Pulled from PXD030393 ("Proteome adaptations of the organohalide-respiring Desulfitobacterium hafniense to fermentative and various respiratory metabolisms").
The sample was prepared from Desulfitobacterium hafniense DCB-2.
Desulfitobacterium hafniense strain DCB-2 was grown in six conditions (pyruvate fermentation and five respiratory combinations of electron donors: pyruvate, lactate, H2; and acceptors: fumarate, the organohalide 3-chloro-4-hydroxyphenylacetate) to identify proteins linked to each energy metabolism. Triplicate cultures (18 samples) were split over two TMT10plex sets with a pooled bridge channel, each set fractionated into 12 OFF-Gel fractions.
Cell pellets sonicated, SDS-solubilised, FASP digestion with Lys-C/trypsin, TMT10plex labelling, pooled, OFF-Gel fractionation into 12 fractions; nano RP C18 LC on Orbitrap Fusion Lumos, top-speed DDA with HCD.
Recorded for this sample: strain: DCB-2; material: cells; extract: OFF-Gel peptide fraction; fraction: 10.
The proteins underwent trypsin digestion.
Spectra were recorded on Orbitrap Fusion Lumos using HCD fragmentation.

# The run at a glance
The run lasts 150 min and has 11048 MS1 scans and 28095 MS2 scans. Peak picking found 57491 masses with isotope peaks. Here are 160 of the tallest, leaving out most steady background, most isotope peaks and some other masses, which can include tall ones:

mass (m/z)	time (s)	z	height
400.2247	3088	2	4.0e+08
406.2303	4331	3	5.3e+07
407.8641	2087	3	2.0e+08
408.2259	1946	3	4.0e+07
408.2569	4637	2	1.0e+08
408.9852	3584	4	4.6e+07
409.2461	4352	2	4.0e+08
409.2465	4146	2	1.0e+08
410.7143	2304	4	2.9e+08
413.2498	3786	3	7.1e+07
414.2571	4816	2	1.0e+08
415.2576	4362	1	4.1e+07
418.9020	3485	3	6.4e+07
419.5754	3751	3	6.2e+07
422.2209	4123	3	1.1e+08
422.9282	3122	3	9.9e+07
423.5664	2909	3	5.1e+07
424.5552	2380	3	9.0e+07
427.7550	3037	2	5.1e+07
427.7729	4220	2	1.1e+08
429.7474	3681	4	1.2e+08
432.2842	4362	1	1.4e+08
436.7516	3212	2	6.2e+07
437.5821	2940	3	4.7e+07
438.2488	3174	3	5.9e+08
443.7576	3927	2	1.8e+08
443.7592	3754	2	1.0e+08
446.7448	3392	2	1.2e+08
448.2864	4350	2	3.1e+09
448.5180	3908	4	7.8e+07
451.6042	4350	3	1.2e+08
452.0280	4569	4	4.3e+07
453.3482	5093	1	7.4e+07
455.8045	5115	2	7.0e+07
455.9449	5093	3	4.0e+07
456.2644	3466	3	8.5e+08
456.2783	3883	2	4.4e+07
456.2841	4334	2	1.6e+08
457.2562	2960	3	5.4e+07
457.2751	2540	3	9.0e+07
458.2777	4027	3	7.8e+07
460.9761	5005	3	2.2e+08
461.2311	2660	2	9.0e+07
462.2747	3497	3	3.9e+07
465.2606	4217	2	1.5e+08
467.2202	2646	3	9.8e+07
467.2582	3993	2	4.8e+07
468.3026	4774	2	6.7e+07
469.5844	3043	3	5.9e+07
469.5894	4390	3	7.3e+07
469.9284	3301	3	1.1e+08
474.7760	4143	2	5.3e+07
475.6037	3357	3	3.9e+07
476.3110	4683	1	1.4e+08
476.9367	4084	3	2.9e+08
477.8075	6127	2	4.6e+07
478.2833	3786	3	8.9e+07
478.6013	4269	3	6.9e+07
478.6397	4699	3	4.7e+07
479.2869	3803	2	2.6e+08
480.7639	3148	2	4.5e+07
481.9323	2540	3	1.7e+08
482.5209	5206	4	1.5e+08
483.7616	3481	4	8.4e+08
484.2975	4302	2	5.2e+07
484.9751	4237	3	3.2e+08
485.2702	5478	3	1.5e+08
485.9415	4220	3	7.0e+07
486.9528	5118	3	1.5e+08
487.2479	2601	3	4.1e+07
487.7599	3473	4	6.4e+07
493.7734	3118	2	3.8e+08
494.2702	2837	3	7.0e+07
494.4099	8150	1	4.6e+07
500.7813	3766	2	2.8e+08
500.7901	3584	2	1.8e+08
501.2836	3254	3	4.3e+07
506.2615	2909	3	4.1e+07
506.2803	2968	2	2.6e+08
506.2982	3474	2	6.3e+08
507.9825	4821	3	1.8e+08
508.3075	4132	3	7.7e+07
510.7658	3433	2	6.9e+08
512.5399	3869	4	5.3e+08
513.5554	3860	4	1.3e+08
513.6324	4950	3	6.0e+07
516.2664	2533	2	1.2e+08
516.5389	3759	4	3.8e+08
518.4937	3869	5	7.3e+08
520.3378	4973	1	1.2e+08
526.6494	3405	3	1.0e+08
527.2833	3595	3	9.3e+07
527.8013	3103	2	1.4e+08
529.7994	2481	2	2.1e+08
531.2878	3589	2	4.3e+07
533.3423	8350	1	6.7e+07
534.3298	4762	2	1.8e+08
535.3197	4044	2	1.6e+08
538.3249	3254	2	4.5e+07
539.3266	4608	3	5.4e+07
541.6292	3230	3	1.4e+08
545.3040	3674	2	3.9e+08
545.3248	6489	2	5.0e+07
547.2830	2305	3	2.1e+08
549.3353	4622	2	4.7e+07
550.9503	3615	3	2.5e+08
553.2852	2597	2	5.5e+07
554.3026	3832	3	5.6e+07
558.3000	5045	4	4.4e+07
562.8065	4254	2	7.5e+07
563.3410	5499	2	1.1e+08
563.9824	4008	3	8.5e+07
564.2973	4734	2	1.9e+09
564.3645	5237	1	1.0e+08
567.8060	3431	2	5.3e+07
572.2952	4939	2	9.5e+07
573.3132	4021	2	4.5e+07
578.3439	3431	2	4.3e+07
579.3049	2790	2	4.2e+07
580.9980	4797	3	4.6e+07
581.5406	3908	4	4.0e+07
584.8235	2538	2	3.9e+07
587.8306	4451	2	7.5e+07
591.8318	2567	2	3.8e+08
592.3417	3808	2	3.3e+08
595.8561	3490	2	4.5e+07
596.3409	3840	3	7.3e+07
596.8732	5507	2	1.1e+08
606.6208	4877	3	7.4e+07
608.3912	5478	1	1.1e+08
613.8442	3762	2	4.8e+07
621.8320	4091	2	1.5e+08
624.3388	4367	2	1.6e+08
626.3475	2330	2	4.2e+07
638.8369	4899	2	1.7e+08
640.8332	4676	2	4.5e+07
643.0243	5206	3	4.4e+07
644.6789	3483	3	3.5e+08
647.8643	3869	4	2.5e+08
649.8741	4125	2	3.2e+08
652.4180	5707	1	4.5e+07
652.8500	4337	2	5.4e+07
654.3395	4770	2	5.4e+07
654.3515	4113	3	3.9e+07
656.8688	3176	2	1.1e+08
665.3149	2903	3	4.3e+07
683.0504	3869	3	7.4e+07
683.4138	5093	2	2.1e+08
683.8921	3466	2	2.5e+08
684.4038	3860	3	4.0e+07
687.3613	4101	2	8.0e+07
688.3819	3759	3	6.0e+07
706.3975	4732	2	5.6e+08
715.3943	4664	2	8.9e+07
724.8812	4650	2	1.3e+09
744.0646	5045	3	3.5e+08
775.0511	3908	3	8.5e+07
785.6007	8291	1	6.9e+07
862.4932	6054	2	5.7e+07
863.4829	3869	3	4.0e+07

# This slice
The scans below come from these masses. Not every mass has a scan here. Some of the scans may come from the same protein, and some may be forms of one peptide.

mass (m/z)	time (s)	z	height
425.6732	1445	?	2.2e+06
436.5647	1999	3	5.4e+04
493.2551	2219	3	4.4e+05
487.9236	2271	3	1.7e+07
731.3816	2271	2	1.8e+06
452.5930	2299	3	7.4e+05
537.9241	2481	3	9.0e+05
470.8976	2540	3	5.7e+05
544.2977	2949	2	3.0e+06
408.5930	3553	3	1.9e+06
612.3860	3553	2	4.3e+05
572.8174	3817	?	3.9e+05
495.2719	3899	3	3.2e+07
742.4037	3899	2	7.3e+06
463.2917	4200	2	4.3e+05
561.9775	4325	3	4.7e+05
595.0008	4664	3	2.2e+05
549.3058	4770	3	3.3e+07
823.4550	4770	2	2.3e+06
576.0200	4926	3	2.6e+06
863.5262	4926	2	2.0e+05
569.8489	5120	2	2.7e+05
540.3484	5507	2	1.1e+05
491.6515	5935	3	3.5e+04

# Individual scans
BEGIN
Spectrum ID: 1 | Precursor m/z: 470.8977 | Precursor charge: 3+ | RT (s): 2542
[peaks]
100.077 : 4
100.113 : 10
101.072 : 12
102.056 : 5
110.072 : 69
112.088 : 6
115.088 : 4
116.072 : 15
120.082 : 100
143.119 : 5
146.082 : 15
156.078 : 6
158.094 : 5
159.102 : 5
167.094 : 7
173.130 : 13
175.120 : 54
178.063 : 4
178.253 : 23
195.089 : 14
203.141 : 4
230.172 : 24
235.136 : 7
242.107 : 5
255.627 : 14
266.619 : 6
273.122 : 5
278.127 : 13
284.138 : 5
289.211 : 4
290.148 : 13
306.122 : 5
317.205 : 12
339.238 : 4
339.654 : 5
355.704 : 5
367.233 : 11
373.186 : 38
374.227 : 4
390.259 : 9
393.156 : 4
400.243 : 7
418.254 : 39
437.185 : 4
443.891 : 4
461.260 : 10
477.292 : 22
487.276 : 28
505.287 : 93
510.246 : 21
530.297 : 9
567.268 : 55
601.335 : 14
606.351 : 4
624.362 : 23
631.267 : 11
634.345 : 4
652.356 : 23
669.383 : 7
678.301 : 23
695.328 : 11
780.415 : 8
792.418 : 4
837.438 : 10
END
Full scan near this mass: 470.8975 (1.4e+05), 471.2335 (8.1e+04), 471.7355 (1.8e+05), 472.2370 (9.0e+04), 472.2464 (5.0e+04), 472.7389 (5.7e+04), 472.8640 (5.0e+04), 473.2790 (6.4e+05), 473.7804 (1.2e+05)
Fragment assignments:
  175.12 y1 +R
  290.15 y2 +D
  437.19 y3 +M[Oxidation]
  631.27 y5 +GH
  317.21 b1 +[TMT6plex]-S
  418.25 b2 +T
  505.29 b3 +S
  652.36 b4 +F
  780.42 b5 +Q
  837.44 b6 +G
  158.09 y1-NH3
  273.12 y2-NH3
  373.19 y3-CH4SO
  510.25 y4-CH4SO
  567.27 y5-CH4SO
  695.33 y6-CH4SO
  400.24 b2-H2O
  487.28 b3-H2O
  634.35 b4-H2O
  289.21 a1
  390.26 a2
  477.29 a3
  624.36 a4
  167.09 GH-CO internal
  195.09 GH internal
  101.07 Imm-Q
  110.07 Imm-H
  112.09 Imm-R-NH3
  120.08 Imm-F
  230.17 tag ion
Best match: [TMT6plex]-STSFQGHM[Oxidation]DR
Confidence: 0.98
Source protein: O-antigen ligase-related domain-containing protein (Dhaf_4494, B8FWJ7)

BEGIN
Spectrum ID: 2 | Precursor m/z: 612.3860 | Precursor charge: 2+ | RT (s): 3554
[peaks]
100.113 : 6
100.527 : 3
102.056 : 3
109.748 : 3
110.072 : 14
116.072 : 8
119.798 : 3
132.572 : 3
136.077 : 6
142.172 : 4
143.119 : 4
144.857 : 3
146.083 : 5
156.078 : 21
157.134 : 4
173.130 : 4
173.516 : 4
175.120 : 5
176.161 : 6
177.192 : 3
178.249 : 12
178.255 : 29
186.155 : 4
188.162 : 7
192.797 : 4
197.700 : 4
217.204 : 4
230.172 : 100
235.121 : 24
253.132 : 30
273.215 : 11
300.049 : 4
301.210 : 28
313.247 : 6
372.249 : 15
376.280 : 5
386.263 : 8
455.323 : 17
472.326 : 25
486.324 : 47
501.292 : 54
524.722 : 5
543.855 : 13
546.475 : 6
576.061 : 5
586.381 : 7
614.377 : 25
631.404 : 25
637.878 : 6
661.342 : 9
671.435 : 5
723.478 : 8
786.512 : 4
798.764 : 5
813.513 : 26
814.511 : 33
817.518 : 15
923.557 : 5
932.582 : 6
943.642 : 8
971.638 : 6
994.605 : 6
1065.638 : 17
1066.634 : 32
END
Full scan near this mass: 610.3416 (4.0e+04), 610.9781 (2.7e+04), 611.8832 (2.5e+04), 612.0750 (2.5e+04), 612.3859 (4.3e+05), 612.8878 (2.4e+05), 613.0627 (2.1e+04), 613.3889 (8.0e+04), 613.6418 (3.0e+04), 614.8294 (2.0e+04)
Fragment assignments:
  156.08 y1 +H
  253.13 y2 +P
  723.48 y4 +LK[TMT6plex]
  923.56 y6 +AE
  301.21 b1 +[TMT6plex]-A
  372.25 b2 +A
  501.29 b3 +E
  614.38 b4 +L
  971.64 b5 +K[TMT6plex]
  486.32 b5^2
  235.12 y2-H2O
  273.22 a1
  586.38 a4
  943.64 a5
  671.44 AELK[TMT6plex] internal
  102.06 Imm-E
  110.07 Imm-H
  230.17 tag ion
Best match: [TMT6plex]-AAELK[TMT6plex]PH
Confidence: 0.98
Source protein: Uncharacterized protein (Dhaf_4438, B8FVP1)

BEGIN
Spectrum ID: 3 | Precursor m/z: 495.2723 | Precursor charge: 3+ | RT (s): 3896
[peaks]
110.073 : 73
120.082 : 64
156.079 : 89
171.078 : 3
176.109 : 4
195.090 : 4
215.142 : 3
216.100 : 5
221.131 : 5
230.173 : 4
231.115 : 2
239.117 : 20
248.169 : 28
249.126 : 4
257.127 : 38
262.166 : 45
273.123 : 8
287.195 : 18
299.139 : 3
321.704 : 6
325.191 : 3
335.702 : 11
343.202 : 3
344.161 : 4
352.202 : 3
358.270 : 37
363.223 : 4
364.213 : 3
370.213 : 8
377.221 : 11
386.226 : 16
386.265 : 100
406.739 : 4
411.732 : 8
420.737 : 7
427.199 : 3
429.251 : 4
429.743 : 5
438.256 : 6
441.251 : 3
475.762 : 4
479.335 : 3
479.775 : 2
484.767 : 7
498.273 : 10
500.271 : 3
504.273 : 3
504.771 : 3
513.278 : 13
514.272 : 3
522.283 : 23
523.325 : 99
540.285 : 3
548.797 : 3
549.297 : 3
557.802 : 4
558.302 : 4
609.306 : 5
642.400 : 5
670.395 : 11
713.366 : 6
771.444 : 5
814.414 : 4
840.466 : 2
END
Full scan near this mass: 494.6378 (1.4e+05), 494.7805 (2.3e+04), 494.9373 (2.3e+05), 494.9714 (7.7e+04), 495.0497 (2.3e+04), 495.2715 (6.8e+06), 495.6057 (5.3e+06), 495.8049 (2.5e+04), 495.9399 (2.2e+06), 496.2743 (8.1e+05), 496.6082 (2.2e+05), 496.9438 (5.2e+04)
Fragment assignments:
  156.08 y1 +H
  257.13 y2 +T
  370.21 y3 +L
  441.25 y4 +A
  221.13 y4^2
  498.27 y5 +G
  713.37 y7 +SQ
  814.41 y8 +T
  287.20 b1 +[TMT6plex]-G
  386.27 b2 +V
  523.33 b3 +H
  262.17 b3^2
  670.40 b4 +F
  335.70 b4^2
  771.44 b5 +T
  386.23 b5^2
  429.74 b6^2 +S
  522.28 b8^2 +QG
  557.80 b9^2 +A
  239.12 y2-H2O
  352.20 y3-H2O
  609.31 y6-NH3
  377.22 b5-H2O^2
  840.47 b6-H2O
  420.74 b6-H2O^2
  484.77 b7-H2O^2
  513.28 b8-H2O^2
  548.80 b9-H2O^2
  358.27 a2
  642.40 a4
  215.14 LT internal
  216.10 SQ internal
  231.12 FT-H2O internal
  249.13 FT internal
  273.12 SQG internal
  343.20 GALT internal
  344.16 SQGA internal
  110.07 Imm-H
  120.08 Imm-F
  230.17 tag ion
  549.30 b9-H2O^2 13C
  558.30 b9^2 13C
Best match: [TMT6plex]-GVHFTSQGALTH
Confidence: 0.99
Source protein: Fructose-1,6-bisphosphatase (Dhaf_4837, B8FZ80)

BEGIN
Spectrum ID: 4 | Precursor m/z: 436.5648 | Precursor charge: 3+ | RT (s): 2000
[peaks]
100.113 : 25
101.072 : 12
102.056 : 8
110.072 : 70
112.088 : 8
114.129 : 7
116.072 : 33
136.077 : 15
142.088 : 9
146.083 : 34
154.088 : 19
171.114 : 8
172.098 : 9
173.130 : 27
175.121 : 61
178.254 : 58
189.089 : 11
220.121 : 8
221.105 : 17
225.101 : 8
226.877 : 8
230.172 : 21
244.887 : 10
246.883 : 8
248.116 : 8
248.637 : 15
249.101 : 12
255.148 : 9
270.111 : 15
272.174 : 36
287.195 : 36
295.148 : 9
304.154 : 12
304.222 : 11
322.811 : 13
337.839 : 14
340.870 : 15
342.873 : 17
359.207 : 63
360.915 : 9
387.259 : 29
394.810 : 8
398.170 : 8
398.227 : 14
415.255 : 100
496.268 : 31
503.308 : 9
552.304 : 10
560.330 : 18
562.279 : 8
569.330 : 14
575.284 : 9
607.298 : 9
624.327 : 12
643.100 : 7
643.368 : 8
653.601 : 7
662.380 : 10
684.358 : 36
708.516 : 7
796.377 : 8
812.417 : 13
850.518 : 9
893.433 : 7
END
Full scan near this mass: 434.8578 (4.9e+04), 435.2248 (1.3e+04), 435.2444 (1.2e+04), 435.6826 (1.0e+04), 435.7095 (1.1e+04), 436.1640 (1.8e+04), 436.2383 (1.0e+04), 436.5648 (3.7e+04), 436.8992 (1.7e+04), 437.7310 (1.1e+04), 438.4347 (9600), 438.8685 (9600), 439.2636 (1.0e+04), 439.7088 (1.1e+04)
Fragment assignments:
  175.12 y1 +R
  272.17 y2 +P
  359.21 y3 +S
  496.27 y4 +H
  248.64 y4^2
  624.33 y5 +Q
  796.38 y7 +GD
  893.43 y8 +P
  287.20 b1 +[TMT6plex]-G
  415.26 b2 +Q
  569.33 b4 +PG
  684.36 b5 +D
  812.42 b6 +Q
  255.15 y2-NH3
  607.30 y5-NH3
  304.15 y5-NH3^2
  398.23 b2-NH3
  552.30 b4-NH3
  387.26 a2
  225.10 HS internal
  270.11 PGD internal
  398.17 QPGD internal
  101.07 Imm-Q
  110.07 Imm-H
  112.09 Imm-R-NH3
  230.17 tag ion
Best match: [TMT6plex]-GQPGDQHSPR
Confidence: 0.99
Source protein: Uncharacterized protein (Dhaf_1004, B8FYH7)

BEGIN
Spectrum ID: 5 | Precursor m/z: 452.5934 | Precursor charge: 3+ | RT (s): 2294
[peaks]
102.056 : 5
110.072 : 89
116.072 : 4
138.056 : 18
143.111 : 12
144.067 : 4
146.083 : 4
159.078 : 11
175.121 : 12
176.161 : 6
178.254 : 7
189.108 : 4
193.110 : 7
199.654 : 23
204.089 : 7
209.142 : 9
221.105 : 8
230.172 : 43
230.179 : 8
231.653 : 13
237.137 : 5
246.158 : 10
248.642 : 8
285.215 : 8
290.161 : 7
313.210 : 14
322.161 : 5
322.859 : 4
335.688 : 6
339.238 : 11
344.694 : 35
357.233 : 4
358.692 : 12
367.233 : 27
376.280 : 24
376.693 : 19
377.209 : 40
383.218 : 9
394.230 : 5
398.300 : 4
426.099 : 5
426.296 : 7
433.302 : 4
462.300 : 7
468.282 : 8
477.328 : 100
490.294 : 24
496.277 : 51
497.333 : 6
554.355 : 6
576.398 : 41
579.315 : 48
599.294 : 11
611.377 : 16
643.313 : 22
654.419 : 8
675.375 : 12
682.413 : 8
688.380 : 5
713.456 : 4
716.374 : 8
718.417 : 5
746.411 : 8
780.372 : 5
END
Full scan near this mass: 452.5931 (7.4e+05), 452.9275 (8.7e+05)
Fragment assignments:
  376.28 y1 +K[TMT6plex]
  477.33 y2 +T
  576.40 y3 +V
  713.46 y4 +H
  357.23 y4^2
  367.23 b1 +[TMT6plex]-H
  496.28 b2 +E
  248.64 b2^2
  643.31 b3 +M[Oxidation]
  322.16 b3^2
  780.37 b4 +H
  579.32 b3-CH4SO
  716.37 b4-CH4SO
  339.24 a1
  468.28 a2
  209.14 HV-CO internal
  237.14 HV internal
  102.06 Imm-E
  110.07 Imm-H
  230.17 tag ion
Best match: [TMT6plex]-HEM[Oxidation]HVTK[TMT6plex]
Confidence: 0.99
Source protein: DUF2089 domain-containing protein (Dhaf_1086, B8FZS2)

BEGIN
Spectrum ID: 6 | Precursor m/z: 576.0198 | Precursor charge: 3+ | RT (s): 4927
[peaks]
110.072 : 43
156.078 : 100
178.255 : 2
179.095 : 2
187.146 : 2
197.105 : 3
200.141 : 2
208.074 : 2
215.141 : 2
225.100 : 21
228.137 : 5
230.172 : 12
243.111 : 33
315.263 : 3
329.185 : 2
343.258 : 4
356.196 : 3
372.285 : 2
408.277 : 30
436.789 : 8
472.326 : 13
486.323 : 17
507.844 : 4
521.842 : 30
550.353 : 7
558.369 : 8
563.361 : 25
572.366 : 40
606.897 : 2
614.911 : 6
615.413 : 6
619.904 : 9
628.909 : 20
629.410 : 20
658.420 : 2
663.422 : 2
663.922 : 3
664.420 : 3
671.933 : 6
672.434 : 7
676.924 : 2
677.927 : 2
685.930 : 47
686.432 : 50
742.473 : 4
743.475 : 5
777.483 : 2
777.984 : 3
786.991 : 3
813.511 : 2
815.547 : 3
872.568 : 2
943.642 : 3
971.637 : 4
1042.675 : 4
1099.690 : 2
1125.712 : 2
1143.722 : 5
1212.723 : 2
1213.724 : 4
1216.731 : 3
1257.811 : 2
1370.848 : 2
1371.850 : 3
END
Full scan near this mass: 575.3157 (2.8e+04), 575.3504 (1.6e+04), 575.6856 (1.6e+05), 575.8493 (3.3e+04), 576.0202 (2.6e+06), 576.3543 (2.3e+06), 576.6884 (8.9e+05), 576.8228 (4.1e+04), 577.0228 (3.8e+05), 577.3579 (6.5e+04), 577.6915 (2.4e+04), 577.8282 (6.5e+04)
Fragment assignments:
  156.08 y1 +H
  243.11 y2 +S
  356.20 y3 +L
  343.26 b1 +[TMT6plex]-I
  815.55 b3 +K[TMT6plex]D
  408.28 b3^2
  872.57 b4 +G
  436.79 b4^2
  971.64 b5 +V
  486.32 b5^2
  1042.68 b6 +A
  521.84 b6^2
  1143.72 b7 +T
  572.37 b7^2
  628.91 b8^2 +L
  1370.85 b9 +N
  685.93 b9^2
  742.47 b10^2 +L
  225.10 y2-H2O
  1125.71 b7-H2O
  563.36 b7-H2O^2
  619.90 b8-H2O^2
  676.92 b9-H2O^2
  777.48 b11-NH3^2
  315.26 a1
  943.64 a5
  187.15 TL-CO internal
  200.14 LN-CO internal
  215.14 TL internal
  228.14 LN internal
  329.19 TLN internal
  110.07 Imm-H
  230.17 tag ion
  629.41 b8^2 13C
  686.43 b9^2 13C
  777.98 b11-NH3^2 13C
  1371.85 b9 13C
Best match: [TMT6plex]-IK[TMT6plex]DGVATLNLSH
Confidence: 0.99
Source protein: Spore germination protein-like protein (Dhaf_4218, B8FTY3)

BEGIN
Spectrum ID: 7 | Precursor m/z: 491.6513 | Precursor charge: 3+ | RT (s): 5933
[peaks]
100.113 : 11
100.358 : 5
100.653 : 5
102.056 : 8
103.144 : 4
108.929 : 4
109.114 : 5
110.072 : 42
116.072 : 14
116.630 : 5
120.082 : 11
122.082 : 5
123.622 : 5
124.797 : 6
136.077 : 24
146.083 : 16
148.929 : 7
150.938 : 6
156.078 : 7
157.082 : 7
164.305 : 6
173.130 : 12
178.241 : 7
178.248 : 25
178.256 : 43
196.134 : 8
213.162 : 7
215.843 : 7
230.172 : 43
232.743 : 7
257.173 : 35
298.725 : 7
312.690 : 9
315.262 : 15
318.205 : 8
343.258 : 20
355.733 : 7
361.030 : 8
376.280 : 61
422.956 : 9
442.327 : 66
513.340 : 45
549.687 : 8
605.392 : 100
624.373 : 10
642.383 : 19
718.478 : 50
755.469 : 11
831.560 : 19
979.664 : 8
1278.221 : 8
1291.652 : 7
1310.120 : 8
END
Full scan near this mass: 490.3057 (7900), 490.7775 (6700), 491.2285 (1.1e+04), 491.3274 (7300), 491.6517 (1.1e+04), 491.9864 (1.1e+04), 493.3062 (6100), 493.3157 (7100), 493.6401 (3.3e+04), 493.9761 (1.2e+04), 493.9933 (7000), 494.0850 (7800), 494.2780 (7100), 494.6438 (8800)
Fragment assignments:
  376.28 y1 +K[TMT6plex]
  513.34 y2 +H
  257.17 y2^2
  642.38 y3 +E
  755.47 y4 +L
  343.26 b1 +[TMT6plex]-I
  442.33 b2 +V
  605.39 b3 +Y
  718.48 b4 +L
  831.56 b5 +L
  624.37 y3-H2O
  312.69 y3-H2O^2
  315.26 a1
  102.06 Imm-E
  110.07 Imm-H
  136.08 Imm-Y
  230.17 tag ion
Best match: [TMT6plex]-IVYLLEHK[TMT6plex]
Confidence: 0.99
Source protein: Uncharacterized protein (Dhaf_4438, B8FVP1)

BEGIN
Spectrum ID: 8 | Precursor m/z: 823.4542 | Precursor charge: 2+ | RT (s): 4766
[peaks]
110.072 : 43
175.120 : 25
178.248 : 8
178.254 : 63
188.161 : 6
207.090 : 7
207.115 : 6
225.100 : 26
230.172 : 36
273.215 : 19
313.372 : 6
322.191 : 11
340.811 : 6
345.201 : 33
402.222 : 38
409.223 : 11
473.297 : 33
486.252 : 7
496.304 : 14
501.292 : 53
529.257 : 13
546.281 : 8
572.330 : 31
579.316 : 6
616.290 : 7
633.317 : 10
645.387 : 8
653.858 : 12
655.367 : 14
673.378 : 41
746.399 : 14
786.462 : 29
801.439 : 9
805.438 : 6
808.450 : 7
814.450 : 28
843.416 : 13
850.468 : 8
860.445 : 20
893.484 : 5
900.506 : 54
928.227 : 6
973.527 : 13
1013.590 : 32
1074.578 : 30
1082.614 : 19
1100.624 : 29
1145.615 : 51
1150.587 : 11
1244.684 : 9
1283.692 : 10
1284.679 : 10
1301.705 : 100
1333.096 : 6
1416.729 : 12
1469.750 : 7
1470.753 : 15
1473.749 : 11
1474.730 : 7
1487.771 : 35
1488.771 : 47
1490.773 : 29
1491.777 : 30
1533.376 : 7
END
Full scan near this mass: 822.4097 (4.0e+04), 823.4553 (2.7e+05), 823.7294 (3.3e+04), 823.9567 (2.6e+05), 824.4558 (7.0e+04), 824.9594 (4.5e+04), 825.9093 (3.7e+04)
Fragment assignments:
  175.12 y1 +R
  322.19 y2 +F
  409.22 y3 +S
  546.28 y4 +H
  633.32 y5 +S
  746.40 y6 +L
  860.45 y7 +N
  973.53 y8 +L
  1074.58 y9 +T
  1145.62 y10 +A
  1244.68 y11 +V
  1301.71 y12 +G
  345.20 b1 +[TMT6plex]-D
  402.22 b2 +G
  501.29 b3 +V
  572.33 b4 +A
  673.38 b5 +T
  786.46 b6 +L
  900.51 b7 +N
  1013.59 b8 +L
  1100.62 b9 +S
  529.26 y4-NH3
  616.29 y5-NH3
  843.42 y7-NH3
  1283.69 y12-H2O
  1284.68 y12-NH3
  655.37 b5-H2O
  1082.61 b9-H2O
  653.86 b11-H2O^2
  473.30 a3
  645.39 a5
  814.45 prec-H2O^2
  207.09 SH-H2O internal
  225.10 SH internal
  110.07 Imm-H
  230.17 tag ion
Best match: [TMT6plex]-DGVATLNLSHSFR
Confidence: 0.99
Source protein: Spore germination protein-like protein (Dhaf_4218, B8FTY3)

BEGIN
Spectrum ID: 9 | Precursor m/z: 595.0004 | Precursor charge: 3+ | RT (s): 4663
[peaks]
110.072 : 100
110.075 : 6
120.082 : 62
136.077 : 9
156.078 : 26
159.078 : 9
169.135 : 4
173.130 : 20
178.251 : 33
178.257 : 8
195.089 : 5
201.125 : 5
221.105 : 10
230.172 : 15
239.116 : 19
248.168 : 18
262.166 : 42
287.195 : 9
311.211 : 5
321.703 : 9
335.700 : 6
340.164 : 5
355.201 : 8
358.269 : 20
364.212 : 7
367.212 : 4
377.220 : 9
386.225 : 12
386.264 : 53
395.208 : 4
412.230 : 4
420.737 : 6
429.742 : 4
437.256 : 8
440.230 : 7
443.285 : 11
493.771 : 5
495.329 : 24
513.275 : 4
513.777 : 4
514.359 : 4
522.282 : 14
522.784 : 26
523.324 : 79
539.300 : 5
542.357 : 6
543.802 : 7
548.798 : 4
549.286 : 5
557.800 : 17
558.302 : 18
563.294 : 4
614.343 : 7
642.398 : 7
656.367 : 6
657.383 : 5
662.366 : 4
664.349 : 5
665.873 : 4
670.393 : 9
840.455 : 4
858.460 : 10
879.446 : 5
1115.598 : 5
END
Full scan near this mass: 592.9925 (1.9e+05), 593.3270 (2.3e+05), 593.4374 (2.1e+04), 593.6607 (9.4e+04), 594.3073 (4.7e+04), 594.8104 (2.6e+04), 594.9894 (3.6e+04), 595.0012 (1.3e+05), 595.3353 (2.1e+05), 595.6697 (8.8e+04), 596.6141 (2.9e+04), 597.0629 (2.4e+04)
Compared with scan 3, this peptide measures about 299.18 Da heavier. The peaks in common include scan 3's b3, b3^2, b4, b4^2, b5^2, b6^2, b8^2 and b9^2.
Fragment assignments:
  287.20 b1 +[TMT6plex]-G
  386.26 b2 +V
  523.32 b3 +H
  262.17 b3^2
  670.39 b4 +F
  335.70 b4^2
  386.23 b5^2 +T
  429.74 b6^2 +S
  493.77 b7^2 +Q
  522.28 b8^2 +G
  557.80 b9^2 +A
  614.34 b10^2 +L
  437.26 y4-H2O
  377.22 b5-H2O^2
  420.74 b6-H2O^2
  513.28 b8-H2O^2
  548.80 b9-H2O^2
  549.29 b9-NH3^2
  358.27 a2
  495.33 a3
  642.40 a4
  173.13 TV-CO internal
  201.13 TV internal
  221.11 TH-H2O internal
  239.12 TH internal
  340.16 THT internal
  110.07 Imm-H
  120.08 Imm-F
  230.17 tag ion
  513.78 b8-H2O^2 13C
  558.30 b9^2 13C
Best match: [TMT6plex]-GVHFTSQGALTHTVV
Confidence: 0.99
Source protein: Fructose-1,6-bisphosphatase (Dhaf_4837, B8FZ80)

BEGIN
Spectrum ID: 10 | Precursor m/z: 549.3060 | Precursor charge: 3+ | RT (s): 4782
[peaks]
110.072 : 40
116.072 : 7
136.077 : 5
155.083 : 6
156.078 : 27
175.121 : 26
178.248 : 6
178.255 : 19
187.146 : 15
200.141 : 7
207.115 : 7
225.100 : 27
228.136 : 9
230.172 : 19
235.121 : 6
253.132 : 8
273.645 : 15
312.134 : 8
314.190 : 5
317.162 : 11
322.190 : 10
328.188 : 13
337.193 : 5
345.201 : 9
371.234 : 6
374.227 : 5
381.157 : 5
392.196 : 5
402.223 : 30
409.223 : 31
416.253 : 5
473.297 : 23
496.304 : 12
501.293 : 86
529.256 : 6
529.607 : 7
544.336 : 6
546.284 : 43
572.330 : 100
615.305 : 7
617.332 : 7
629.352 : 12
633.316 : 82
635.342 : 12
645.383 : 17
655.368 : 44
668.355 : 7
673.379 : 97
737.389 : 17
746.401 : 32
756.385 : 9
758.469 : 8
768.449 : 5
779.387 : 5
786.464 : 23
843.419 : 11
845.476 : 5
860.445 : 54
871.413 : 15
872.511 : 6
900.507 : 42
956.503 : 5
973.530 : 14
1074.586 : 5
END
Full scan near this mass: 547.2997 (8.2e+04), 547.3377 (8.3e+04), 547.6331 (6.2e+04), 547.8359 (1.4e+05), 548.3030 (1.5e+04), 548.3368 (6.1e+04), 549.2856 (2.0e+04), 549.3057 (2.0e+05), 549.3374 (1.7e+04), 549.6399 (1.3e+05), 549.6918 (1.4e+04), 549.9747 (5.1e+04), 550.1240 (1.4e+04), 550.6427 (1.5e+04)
Same neutral mass as scan 8, at another charge and at about the same time. Recurring here: scan 8's y2, y3, y4, y5, y6, y7, y8 and y9.
Fragment assignments:
  175.12 y1 +R
  322.19 y2 +F
  409.22 y3 +S
  546.28 y4 +H
  273.65 y4^2
  633.32 y5 +S
  317.16 y5^2
  746.40 y6 +L
  860.45 y7 +N
  973.53 y8 +L
  1074.59 y9 +T
  345.20 b1 +[TMT6plex]-D
  402.22 b2 +G
  501.29 b3 +V
  572.33 b4 +A
  673.38 b5 +T
  786.46 b6 +L
  900.51 b7 +N
  392.20 y3-NH3
  529.26 y4-NH3
  615.31 y5-H2O
  843.42 y7-NH3
  956.50 y8-NH3
  655.37 b5-H2O
  768.45 b6-H2O
  374.23 a2
  473.30 a3
  544.34 a4
  645.38 a5
  758.47 a6
  872.51 a7
  200.14 LN-CO internal
  225.10 SH internal
  228.14 LN internal
  312.13 SHS internal
  110.07 Imm-H
  230.17 tag ion
Best match: [TMT6plex]-DGVATLNLSHSFR
Confidence: 0.99
Source protein: Spore germination protein-like protein (Dhaf_4218, B8FTY3)

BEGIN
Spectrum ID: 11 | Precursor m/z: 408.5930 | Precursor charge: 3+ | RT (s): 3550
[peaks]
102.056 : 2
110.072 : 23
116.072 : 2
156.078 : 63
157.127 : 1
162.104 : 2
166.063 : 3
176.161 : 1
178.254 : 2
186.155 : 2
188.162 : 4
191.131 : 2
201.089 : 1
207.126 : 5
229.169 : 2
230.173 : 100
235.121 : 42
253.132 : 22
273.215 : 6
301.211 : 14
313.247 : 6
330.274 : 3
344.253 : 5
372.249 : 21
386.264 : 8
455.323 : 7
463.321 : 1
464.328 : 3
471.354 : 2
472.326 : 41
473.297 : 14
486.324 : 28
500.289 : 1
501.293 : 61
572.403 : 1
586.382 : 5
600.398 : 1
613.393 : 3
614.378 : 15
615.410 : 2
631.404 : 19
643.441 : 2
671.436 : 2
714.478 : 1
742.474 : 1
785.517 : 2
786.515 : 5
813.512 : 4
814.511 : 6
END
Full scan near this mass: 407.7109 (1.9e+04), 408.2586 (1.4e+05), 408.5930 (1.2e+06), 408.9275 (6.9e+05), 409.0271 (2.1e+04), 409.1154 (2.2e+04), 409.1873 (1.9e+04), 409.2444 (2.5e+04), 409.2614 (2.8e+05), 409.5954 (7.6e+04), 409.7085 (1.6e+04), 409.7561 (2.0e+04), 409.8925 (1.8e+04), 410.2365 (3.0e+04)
Same neutral mass as scan 2, at another charge and at about the same time. The peaks in common include that scan's b1, b2, b3, b4, b5^2, y1 and y2.
Fragment assignments:
  156.08 y1 +H
  253.13 y2 +P
  301.21 b1 +[TMT6plex]-A
  372.25 b2 +A
  501.29 b3 +E
  614.38 b4 +L
  486.32 b5^2 +K[TMT6plex]
  235.12 y2-H2O
  273.22 a1
  344.25 a2
  473.30 a3
  586.38 a4
  201.09 AE internal
  455.32 K[TMT6plex]P internal
  471.35 LK[TMT6plex] internal
  600.40 ELK[TMT6plex] internal
  671.44 AELK[TMT6plex] internal
  102.06 Imm-E
  110.07 Imm-H
  230.17 tag ion
Best match: [TMT6plex]-AAELK[TMT6plex]PH
Confidence: 0.99
Source protein: Uncharacterized protein (Dhaf_4438, B8FVP1)

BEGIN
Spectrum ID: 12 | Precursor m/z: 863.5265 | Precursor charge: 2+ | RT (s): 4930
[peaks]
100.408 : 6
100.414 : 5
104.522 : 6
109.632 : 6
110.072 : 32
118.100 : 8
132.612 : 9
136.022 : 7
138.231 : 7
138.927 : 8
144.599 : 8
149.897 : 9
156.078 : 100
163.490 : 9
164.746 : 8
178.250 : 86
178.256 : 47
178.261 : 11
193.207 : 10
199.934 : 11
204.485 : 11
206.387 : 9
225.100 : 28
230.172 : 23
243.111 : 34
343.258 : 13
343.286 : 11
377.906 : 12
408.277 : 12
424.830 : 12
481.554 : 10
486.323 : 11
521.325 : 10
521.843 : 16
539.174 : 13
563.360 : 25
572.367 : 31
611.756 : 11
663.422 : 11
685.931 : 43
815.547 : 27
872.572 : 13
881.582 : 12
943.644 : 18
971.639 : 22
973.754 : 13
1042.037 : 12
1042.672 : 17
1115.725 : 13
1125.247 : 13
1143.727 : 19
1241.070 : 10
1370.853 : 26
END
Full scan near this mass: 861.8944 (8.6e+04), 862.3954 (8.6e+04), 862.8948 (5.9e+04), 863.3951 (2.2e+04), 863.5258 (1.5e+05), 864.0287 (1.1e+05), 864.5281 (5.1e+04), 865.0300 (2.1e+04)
Same neutral mass as scan 6, at another charge and at about the same time. The peaks in common include that scan's b6, b6^2, b7, b7^2, b9, b9^2, y1 and y2.
Fragment assignments:
  156.08 y1 +H
  243.11 y2 +S
  343.26 b1 +[TMT6plex]-I
  815.55 b3 +K[TMT6plex]D
  872.57 b4 +G
  971.64 b5 +V
  1042.67 b6 +A
  521.84 b6^2
  1143.73 b7 +T
  572.37 b7^2
  1370.85 b9 +LN
  685.93 b9^2
  225.10 y2-H2O
  563.36 b7-H2O^2
  943.64 a5
  1115.73 a7
  110.07 Imm-H
  230.17 tag ion
Best match: [TMT6plex]-IK[TMT6plex]DGVATLNLSH
Confidence: 0.99
Source protein: Spore germination protein-like protein (Dhaf_4218, B8FTY3)

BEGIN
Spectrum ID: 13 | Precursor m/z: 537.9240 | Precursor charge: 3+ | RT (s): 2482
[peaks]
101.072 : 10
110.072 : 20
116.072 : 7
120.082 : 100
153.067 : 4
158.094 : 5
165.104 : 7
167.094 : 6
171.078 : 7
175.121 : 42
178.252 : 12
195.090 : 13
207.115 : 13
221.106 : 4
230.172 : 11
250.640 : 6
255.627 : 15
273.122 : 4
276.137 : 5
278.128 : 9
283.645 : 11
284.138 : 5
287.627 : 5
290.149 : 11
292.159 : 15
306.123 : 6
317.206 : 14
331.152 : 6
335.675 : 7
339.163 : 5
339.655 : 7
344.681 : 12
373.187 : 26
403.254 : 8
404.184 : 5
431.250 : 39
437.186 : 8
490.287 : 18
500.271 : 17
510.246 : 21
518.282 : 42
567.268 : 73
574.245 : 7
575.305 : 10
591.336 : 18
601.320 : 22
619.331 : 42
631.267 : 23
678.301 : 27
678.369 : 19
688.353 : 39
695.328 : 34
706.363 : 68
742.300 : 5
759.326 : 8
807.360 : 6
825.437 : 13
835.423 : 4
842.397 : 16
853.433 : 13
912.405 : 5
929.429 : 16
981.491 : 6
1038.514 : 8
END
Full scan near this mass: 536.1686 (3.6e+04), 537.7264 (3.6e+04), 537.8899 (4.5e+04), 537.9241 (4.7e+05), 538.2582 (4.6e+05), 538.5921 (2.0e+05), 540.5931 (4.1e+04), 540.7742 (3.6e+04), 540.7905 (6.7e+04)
Compared with scan 1, the neutral mass is about 201.08 Da heavier. Recurring here: scan 1's b1, y1, y2, y3 and y5. Shifted by that mass: scan 1's b2 to 619.33 (b4 here), b3 to 706.36 (b5 here), b4 to 853.43 (b6 here), b5 to 981.49 (b7 here), b6 to 1038.51 (b8 here).
Fragment assignments:
  175.12 y1 +R
  290.15 y2 +D
  437.19 y3 +M[Oxidation]
  574.25 y4 +H
  287.63 y4^2
  631.27 y5 +G
  759.33 y6 +Q
  317.21 b1 +[TMT6plex]-S
  431.25 b2 +N
  518.28 b3 +S
  619.33 b4 +T
  706.36 b5 +S
  853.43 b6 +F
  981.49 b7 +Q
  1038.51 b8 +G
  158.09 y1-NH3
  273.12 y2-NH3
  373.19 y3-CH4SO
  510.25 y4-CH4SO
  255.63 y4-CH4SO^2
  567.27 y5-CH4SO
  695.33 y6-CH4SO
  742.30 y6-NH3
  842.40 y7-CH4SO
  929.43 y8-CH4SO
  500.27 b3-H2O
  601.32 b4-H2O
  688.35 b5-H2O
  835.42 b6-H2O
  403.25 a2
  490.29 a3
  591.34 a4
  678.37 a5
  825.44 a6
  167.09 GH-CO internal
  195.09 GH internal
  276.14 FQ internal
  101.07 Imm-Q
  110.07 Imm-H
  120.08 Imm-F
  230.17 tag ion
Best match: [TMT6plex]-SNSTSFQGHM[Oxidation]DR
Confidence: 0.98
Source protein: O-antigen ligase-related domain-containing protein (Dhaf_4494, B8FWJ7)

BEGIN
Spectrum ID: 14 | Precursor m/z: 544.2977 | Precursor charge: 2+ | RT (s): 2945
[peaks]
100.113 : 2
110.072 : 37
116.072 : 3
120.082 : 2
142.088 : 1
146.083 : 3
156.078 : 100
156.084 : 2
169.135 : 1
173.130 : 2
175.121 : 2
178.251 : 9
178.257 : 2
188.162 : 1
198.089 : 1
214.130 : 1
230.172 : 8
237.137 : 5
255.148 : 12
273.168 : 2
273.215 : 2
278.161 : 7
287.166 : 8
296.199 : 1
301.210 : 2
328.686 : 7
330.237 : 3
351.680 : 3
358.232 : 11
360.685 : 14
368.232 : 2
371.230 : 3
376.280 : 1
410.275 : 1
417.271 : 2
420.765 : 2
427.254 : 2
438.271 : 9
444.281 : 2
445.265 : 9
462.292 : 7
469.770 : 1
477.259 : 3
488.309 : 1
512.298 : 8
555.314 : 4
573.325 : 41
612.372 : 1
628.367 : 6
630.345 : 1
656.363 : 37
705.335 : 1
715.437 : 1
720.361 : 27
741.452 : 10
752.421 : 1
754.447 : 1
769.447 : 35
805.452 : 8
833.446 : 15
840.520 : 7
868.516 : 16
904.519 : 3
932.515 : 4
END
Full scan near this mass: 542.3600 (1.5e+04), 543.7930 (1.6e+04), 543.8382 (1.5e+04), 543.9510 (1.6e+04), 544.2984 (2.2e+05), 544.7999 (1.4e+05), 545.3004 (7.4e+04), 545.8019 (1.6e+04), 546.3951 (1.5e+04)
Fragment assignments:
  156.08 y1 +H
  255.15 y2 +V
  368.23 y3 +L
  358.23 b1 +[TMT6plex]-Q
  445.27 b2 +S
  573.33 b3 +Q
  720.36 b4 +M[Oxidation]
  833.45 b5 +L
  932.52 b6 +V
  237.14 y2-H2O
  427.25 b2-H2O
  555.31 b3-H2O
  656.36 b4-CH4SO
  769.45 b5-CH4SO
  868.52 b6-CH4SO
  330.24 a1
  417.27 a2
  805.45 a5
  904.52 a6
  512.30 prec-CH4SO^2
  110.07 Imm-H
  230.17 tag ion
Best match: [TMT6plex]-QSQM[Oxidation]LVH
Confidence: 0.99
Source protein: O-antigen ligase-related domain-containing protein (Dhaf_4494, B8FWJ7)

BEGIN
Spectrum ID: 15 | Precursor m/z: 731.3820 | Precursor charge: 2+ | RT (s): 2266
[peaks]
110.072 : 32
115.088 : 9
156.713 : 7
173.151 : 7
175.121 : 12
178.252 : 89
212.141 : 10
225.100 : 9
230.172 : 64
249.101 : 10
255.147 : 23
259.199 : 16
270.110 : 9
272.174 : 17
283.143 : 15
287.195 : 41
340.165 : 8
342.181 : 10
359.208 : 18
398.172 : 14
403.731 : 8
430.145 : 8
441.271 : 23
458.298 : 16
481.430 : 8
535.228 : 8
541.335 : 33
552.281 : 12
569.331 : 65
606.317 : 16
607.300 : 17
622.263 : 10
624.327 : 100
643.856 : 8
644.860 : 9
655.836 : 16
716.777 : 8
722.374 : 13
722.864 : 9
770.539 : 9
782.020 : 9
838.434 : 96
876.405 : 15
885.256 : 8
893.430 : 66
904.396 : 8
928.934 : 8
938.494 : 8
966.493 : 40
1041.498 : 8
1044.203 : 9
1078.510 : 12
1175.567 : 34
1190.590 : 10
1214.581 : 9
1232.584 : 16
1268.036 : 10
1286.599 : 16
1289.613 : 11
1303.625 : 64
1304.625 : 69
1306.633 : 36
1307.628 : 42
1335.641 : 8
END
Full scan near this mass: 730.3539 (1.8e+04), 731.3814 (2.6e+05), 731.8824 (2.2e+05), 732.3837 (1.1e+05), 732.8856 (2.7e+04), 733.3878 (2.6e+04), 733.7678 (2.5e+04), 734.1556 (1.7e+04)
Compared with scan 4, this peptide measures about 154.08 Da heavier. Shared peaks include that scan's b1, y1, y2, y3, y5 and y8. Moved by the same mass: scan 4's b2 to 569.33 (b4 here), b5 to 838.43 (b7 here), b6 to 966.49 (b8 here).
Fragment assignments:
  175.12 y1 +R
  272.17 y2 +P
  359.21 y3 +S
  624.33 y5 +QH
  893.43 y8 +PGD
  1078.51 y10 +GQ
  1175.57 y11 +P
  287.20 b1 +[TMT6plex]-G
  441.27 b3 +PG
  569.33 b4 +Q
  838.43 b7 +PGD
  966.49 b8 +Q
  552.28 b9^2 +H
  1190.59 b10 +S
  255.15 y2-NH3
  342.18 y3-NH3
  606.32 y5-H2O
  607.30 y5-NH3
  876.41 y8-NH3
  259.20 a1
  541.34 a4
  938.49 a8
  722.37 prec-H2O^2
  722.86 prec-NH3^2
  225.10 HS internal
  270.11 PGD internal
  283.14 PGQ internal
  340.17 GQPG internal
  398.17 QPGD internal
  535.23 PGDQH internal
  622.26 PGDQHS internal
  110.07 Imm-H
  230.17 tag ion
Best match: [TMT6plex]-GPGQPGDQHSPR
Confidence: 0.99
Source protein: Uncharacterized protein (Dhaf_1004, B8FYH7)

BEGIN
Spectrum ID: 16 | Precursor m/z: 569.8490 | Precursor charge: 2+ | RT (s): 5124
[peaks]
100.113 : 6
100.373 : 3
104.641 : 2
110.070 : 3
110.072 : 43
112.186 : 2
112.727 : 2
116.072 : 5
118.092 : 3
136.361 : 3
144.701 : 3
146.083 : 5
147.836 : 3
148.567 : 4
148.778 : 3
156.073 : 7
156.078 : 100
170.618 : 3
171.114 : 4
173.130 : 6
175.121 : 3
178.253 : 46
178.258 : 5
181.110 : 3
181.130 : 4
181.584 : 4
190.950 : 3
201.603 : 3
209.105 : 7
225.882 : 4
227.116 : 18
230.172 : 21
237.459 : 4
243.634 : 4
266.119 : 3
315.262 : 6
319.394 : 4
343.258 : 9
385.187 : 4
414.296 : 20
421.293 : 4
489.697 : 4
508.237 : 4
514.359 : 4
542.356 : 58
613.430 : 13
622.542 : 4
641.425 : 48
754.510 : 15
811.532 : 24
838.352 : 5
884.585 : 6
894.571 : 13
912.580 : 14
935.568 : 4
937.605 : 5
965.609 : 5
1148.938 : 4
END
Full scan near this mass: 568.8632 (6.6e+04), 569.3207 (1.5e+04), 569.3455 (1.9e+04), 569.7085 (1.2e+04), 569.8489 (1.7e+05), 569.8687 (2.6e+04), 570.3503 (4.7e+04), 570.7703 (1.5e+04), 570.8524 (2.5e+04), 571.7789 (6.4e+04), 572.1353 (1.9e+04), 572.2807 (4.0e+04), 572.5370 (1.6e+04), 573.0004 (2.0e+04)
Fragment assignments:
  156.08 y1 +H
  227.12 y2 +A
  385.19 y4 +GT
  343.26 b1 +[TMT6plex]-L
  414.30 b2 +A
  542.36 b3 +Q
  641.43 b4 +V
  754.51 b5 +L
  811.53 b6 +G
  912.58 b7 +T
  209.11 y2-H2O
  894.57 b7-H2O
  965.61 b8-H2O
  315.26 a1
  514.36 a3
  613.43 a4
  884.59 a7
  171.11 LG internal
  110.07 Imm-H
  230.17 tag ion
Best match: [TMT6plex]-LAQVLGTAH
Confidence: 0.99
Source protein: Cyclic nucleotide-binding protein (Dhaf_3170, B8G1E0)

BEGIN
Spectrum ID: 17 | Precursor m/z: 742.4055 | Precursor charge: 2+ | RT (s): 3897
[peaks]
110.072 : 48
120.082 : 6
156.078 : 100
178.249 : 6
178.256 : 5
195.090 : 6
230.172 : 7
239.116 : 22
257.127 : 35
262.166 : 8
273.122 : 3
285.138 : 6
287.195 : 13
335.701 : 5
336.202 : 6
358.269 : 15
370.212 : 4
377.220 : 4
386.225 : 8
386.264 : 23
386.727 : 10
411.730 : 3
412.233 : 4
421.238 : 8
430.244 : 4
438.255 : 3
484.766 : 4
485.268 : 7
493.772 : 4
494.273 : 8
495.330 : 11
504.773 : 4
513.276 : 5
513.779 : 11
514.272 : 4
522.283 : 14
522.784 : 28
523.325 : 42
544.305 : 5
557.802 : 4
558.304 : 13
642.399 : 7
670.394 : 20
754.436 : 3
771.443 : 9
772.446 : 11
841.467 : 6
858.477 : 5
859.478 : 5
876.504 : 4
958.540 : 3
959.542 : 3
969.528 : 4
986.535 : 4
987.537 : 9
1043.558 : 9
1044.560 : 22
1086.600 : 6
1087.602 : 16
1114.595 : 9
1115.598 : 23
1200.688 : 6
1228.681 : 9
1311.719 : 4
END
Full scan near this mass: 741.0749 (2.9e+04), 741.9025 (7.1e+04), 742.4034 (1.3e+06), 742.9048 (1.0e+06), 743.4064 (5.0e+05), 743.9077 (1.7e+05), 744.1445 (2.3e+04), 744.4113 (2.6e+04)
Same neutral mass as scan 3, at another charge and at about the same time. Shared peaks include that scan's b3, b4, b5, b8^2, b9^2, y1, y2 and y3.
Fragment assignments:
  156.08 y1 +H
  257.13 y2 +T
  370.21 y3 +L
  287.20 b1 +[TMT6plex]-G
  386.26 b2 +V
  523.33 b3 +H
  670.39 b4 +F
  771.44 b5 +T
  858.48 b6 +S
  986.54 b7 +Q
  493.77 b7^2
  1043.56 b8 +G
  522.28 b8^2
  1114.60 b9 +A
  557.80 b9^2
  239.12 y2-H2O
  484.77 b7-H2O^2
  513.28 b8-H2O^2
  358.27 a2
  495.33 a3
  642.40 a4
  958.54 a7
  1086.60 a9
  273.12 SQG internal
  285.14 HF internal
  110.07 Imm-H
  120.08 Imm-F
  230.17 tag ion
  859.48 b6 13C
  959.54 a7 13C
Best match: [TMT6plex]-GVHFTSQGALTH
Confidence: 0.99
Source protein: Fructose-1,6-bisphosphatase (Dhaf_4837, B8FZ80)

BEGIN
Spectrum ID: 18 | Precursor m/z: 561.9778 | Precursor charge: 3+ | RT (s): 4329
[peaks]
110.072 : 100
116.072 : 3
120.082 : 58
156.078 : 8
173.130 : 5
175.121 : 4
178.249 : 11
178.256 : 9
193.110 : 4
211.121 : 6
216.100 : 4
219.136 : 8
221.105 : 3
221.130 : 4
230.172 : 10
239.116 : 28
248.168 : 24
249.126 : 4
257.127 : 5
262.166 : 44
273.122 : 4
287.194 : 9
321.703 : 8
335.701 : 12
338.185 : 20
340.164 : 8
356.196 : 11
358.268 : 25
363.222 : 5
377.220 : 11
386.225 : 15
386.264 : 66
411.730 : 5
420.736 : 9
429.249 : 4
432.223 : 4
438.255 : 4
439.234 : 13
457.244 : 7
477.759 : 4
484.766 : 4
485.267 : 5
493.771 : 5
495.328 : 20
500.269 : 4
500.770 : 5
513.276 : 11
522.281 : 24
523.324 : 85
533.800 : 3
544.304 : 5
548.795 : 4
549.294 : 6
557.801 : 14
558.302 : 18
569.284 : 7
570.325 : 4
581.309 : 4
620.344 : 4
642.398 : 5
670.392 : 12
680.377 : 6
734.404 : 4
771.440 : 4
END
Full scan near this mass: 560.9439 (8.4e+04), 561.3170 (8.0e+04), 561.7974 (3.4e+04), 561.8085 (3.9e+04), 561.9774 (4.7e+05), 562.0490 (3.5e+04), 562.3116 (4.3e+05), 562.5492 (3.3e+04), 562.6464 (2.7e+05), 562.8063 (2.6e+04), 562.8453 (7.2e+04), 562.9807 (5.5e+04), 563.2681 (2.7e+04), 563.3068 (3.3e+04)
Compared with scan 9, the neutral mass is about 99.07 Da lighter. The peaks in common include scan 9's b3, b3^2, b4, b4^2, b5^2, b7^2, b8^2 and b9^2.
Fragment assignments:
  219.14 y2 +TV
  356.20 y3 +H
  457.24 y4 +T
  570.33 y5 +L
  581.31 y11^2
  287.19 b1 +[TMT6plex]-G
  386.26 b2 +V
  523.32 b3 +H
  262.17 b3^2
  670.39 b4 +F
  335.70 b4^2
  771.44 b5 +T
  386.23 b5^2
  493.77 b7^2 +SQ
  522.28 b8^2 +G
  557.80 b9^2 +A
  338.19 y3-H2O
  439.23 y4-H2O
  680.38 y7-H2O
  377.22 b5-H2O^2
  420.74 b6-H2O^2
  484.77 b7-H2O^2
  513.28 b8-H2O^2
  548.80 b9-H2O^2
  358.27 a2
  495.33 a3
  642.40 a4
  211.12 TH-CO internal
  216.10 SQ internal
  221.11 TH-H2O internal
  221.13 FT-CO internal
  239.12 TH internal
  249.13 FT internal
  257.13 QGA internal
  273.12 SQG internal
  340.16 THT internal
  110.07 Imm-H
  120.08 Imm-F
  230.17 tag ion
  558.30 b9^2 13C
Best match: [TMT6plex]-GVHFTSQGALTHTV
Confidence: 0.99
Source protein: Fructose-1,6-bisphosphatase (Dhaf_4837, B8FZ80)

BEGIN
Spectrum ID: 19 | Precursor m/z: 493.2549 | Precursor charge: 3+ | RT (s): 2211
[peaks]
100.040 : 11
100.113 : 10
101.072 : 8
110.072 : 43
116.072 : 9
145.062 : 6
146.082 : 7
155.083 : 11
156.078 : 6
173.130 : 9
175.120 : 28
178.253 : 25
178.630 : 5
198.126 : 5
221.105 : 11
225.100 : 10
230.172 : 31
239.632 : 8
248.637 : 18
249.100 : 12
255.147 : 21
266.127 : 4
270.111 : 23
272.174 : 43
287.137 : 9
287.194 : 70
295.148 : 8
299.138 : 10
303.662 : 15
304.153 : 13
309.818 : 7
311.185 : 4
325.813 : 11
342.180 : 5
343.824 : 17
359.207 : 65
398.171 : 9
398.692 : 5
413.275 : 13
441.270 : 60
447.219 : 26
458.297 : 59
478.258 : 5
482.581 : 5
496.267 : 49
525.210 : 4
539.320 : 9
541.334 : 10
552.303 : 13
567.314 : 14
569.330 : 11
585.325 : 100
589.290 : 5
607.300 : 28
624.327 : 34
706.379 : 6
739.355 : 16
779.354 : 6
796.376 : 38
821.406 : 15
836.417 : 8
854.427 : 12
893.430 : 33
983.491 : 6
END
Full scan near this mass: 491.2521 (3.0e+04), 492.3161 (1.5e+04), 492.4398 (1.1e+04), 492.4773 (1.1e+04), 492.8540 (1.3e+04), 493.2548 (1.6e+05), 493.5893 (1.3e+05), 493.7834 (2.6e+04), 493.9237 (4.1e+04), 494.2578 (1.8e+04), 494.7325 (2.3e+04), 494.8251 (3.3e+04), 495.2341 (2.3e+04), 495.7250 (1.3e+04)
Fragment assignments:
  175.12 y1 +R
  272.17 y2 +P
  359.21 y3 +S
  496.27 y4 +H
  248.64 y4^2
  624.33 y5 +Q
  739.36 y6 +D
  796.38 y7 +G
  398.69 y7^2
  893.43 y8 +P
  447.22 y8^2
  287.19 b1 +[TMT6plex]-G
  585.33 b4 +P[Oxidation]GQ
  854.43 b7 +PGD
  255.15 y2-NH3
  342.18 y3-NH3
  478.26 y4-H2O
  239.63 y4-H2O^2
  607.30 y5-NH3
  303.66 y5-H2O^2
  304.15 y5-NH3^2
  779.35 y7-NH3
  567.31 b4-H2O
  836.42 b7-H2O
  155.08 PG internal
  225.10 HS internal
  266.13 QH internal
  270.11 PGD internal
  299.14 P[Oxidation]GQ internal
  398.17 QPGD internal
  101.07 Imm-Q
  110.07 Imm-H
  230.17 tag ion
Best match: [TMT6plex]-GP[Oxidation]GQPGDQHSPR
Confidence: 0.30
Source protein: Uncharacterized protein (Dhaf_1004, B8FYH7), if the peptide is right

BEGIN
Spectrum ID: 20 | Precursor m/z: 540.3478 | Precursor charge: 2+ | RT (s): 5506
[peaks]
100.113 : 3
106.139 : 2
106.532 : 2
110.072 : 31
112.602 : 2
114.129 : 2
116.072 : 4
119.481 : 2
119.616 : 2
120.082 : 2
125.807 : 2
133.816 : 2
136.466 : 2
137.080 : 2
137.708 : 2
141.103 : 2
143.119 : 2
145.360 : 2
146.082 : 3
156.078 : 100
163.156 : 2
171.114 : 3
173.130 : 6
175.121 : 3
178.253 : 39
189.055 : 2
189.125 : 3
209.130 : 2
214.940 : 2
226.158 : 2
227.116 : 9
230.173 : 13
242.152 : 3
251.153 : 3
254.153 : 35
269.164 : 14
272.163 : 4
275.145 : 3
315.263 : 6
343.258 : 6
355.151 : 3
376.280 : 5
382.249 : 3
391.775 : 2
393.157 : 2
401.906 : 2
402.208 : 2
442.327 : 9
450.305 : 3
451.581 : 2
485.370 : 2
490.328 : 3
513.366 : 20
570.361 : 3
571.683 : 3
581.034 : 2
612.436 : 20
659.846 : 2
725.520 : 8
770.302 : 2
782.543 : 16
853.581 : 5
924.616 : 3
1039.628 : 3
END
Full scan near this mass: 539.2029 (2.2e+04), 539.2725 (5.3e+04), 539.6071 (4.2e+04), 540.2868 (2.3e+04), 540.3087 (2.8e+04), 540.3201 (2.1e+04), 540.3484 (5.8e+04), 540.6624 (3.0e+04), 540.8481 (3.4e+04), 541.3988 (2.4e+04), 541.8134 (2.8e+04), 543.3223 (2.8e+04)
Fragment assignments:
  156.08 y1 +H
  227.12 y2 +A
  343.26 b1 +[TMT6plex]-I
  442.33 b2 +V
  513.37 b3 +A
  612.44 b4 +V
  725.52 b5 +L
  782.54 b6 +G
  853.58 b7 +A
  924.62 b8 +A
  315.26 a1
  485.37 a3
  143.12 VA-CO internal
  171.11 VA internal
  242.15 LGA internal
  110.07 Imm-H
  230.17 tag ion
Best match: [TMT6plex]-IVAVLGAAH
Confidence: 0.99
Source protein: TraB family protein (Dhaf_2666, B8FW80)

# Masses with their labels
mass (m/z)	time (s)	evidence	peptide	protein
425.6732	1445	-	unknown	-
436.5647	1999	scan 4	[TMT6plex]-GQPGDQHSPR	Uncharacterized protein (B8FYH7)
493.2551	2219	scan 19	[TMT6plex]-GP[Oxidation]GQPGDQHSPR (only a guess)	Uncharacterized protein (B8FYH7), if the peptide is right
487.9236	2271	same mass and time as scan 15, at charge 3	[TMT6plex]-GPGQPGDQHSPR	Uncharacterized protein (B8FYH7)
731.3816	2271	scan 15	[TMT6plex]-GPGQPGDQHSPR	Uncharacterized protein (B8FYH7)
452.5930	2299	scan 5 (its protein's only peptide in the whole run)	[TMT6plex]-HEM[Oxidation]HVTK[TMT6plex]	DUF2089 domain-containing protein (B8FZS2) (rests on one peptide)
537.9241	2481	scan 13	[TMT6plex]-SNSTSFQGHM[Oxidation]DR	O-antigen ligase-related domain-containing protein (B8FWJ7)
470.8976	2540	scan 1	[TMT6plex]-STSFQGHM[Oxidation]DR	O-antigen ligase-related domain-containing protein (B8FWJ7)
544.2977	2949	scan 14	[TMT6plex]-QSQM[Oxidation]LVH	O-antigen ligase-related domain-containing protein (B8FWJ7)
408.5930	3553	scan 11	[TMT6plex]-AAELK[TMT6plex]PH	Uncharacterized protein (B8FVP1)
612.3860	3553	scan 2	[TMT6plex]-AAELK[TMT6plex]PH	Uncharacterized protein (B8FVP1)
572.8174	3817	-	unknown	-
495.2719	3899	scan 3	[TMT6plex]-GVHFTSQGALTH	Fructose-1,6-bisphosphatase (B8FZ80)
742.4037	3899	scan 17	[TMT6plex]-GVHFTSQGALTH	Fructose-1,6-bisphosphatase (B8FZ80)
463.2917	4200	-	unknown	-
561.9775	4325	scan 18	[TMT6plex]-GVHFTSQGALTHTV	Fructose-1,6-bisphosphatase (B8FZ80)
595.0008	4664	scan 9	[TMT6plex]-GVHFTSQGALTHTVV	Fructose-1,6-bisphosphatase (B8FZ80)
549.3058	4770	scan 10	[TMT6plex]-DGVATLNLSHSFR	Spore germination protein-like protein (B8FTY3)
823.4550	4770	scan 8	[TMT6plex]-DGVATLNLSHSFR	Spore germination protein-like protein (B8FTY3)
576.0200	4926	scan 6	[TMT6plex]-IK[TMT6plex]DGVATLNLSH	Spore germination protein-like protein (B8FTY3)
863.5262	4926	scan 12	[TMT6plex]-IK[TMT6plex]DGVATLNLSH	Spore germination protein-like protein (B8FTY3)
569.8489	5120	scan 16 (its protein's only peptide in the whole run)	[TMT6plex]-LAQVLGTAH	Cyclic nucleotide-binding protein (B8G1E0) (rests on one peptide)
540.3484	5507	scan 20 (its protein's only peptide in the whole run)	[TMT6plex]-IVAVLGAAH	TraB family protein (B8FW80) (rests on one peptide)
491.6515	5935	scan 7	[TMT6plex]-IVYLLEHK[TMT6plex]	Uncharacterized protein (B8FVP1)

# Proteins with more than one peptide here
- Scans 1, 13 and 14: 3 peptides of O-antigen ligase-related domain-containing protein (Dhaf_4494, B8FWJ7). These scans cover residues 308-319 and 383-389 of its 447 residues.
- Scans 2, 7 and 11: 2 peptides of Uncharacterized protein (Dhaf_4438, B8FVP1). These scans cover residues 26-33 and 136-142 of its 159 residues.
- Scans 3, 9, 17 and 18: 3 peptides of Fructose-1,6-bisphosphatase (Dhaf_4837, B8FZ80). These scans cover residues 287-301 of its 330 residues.
- Scans 4 and 15: 2 peptides of Uncharacterized protein (Dhaf_1004, B8FYH7). These scans cover residues 71-82 of its 107 residues. Scan 19 may belong here too.
- Scans 6, 8, 10 and 12: 2 peptides of Spore germination protein-like protein (Dhaf_4218, B8FTY3). These scans cover residues 120-134 of its 195 residues.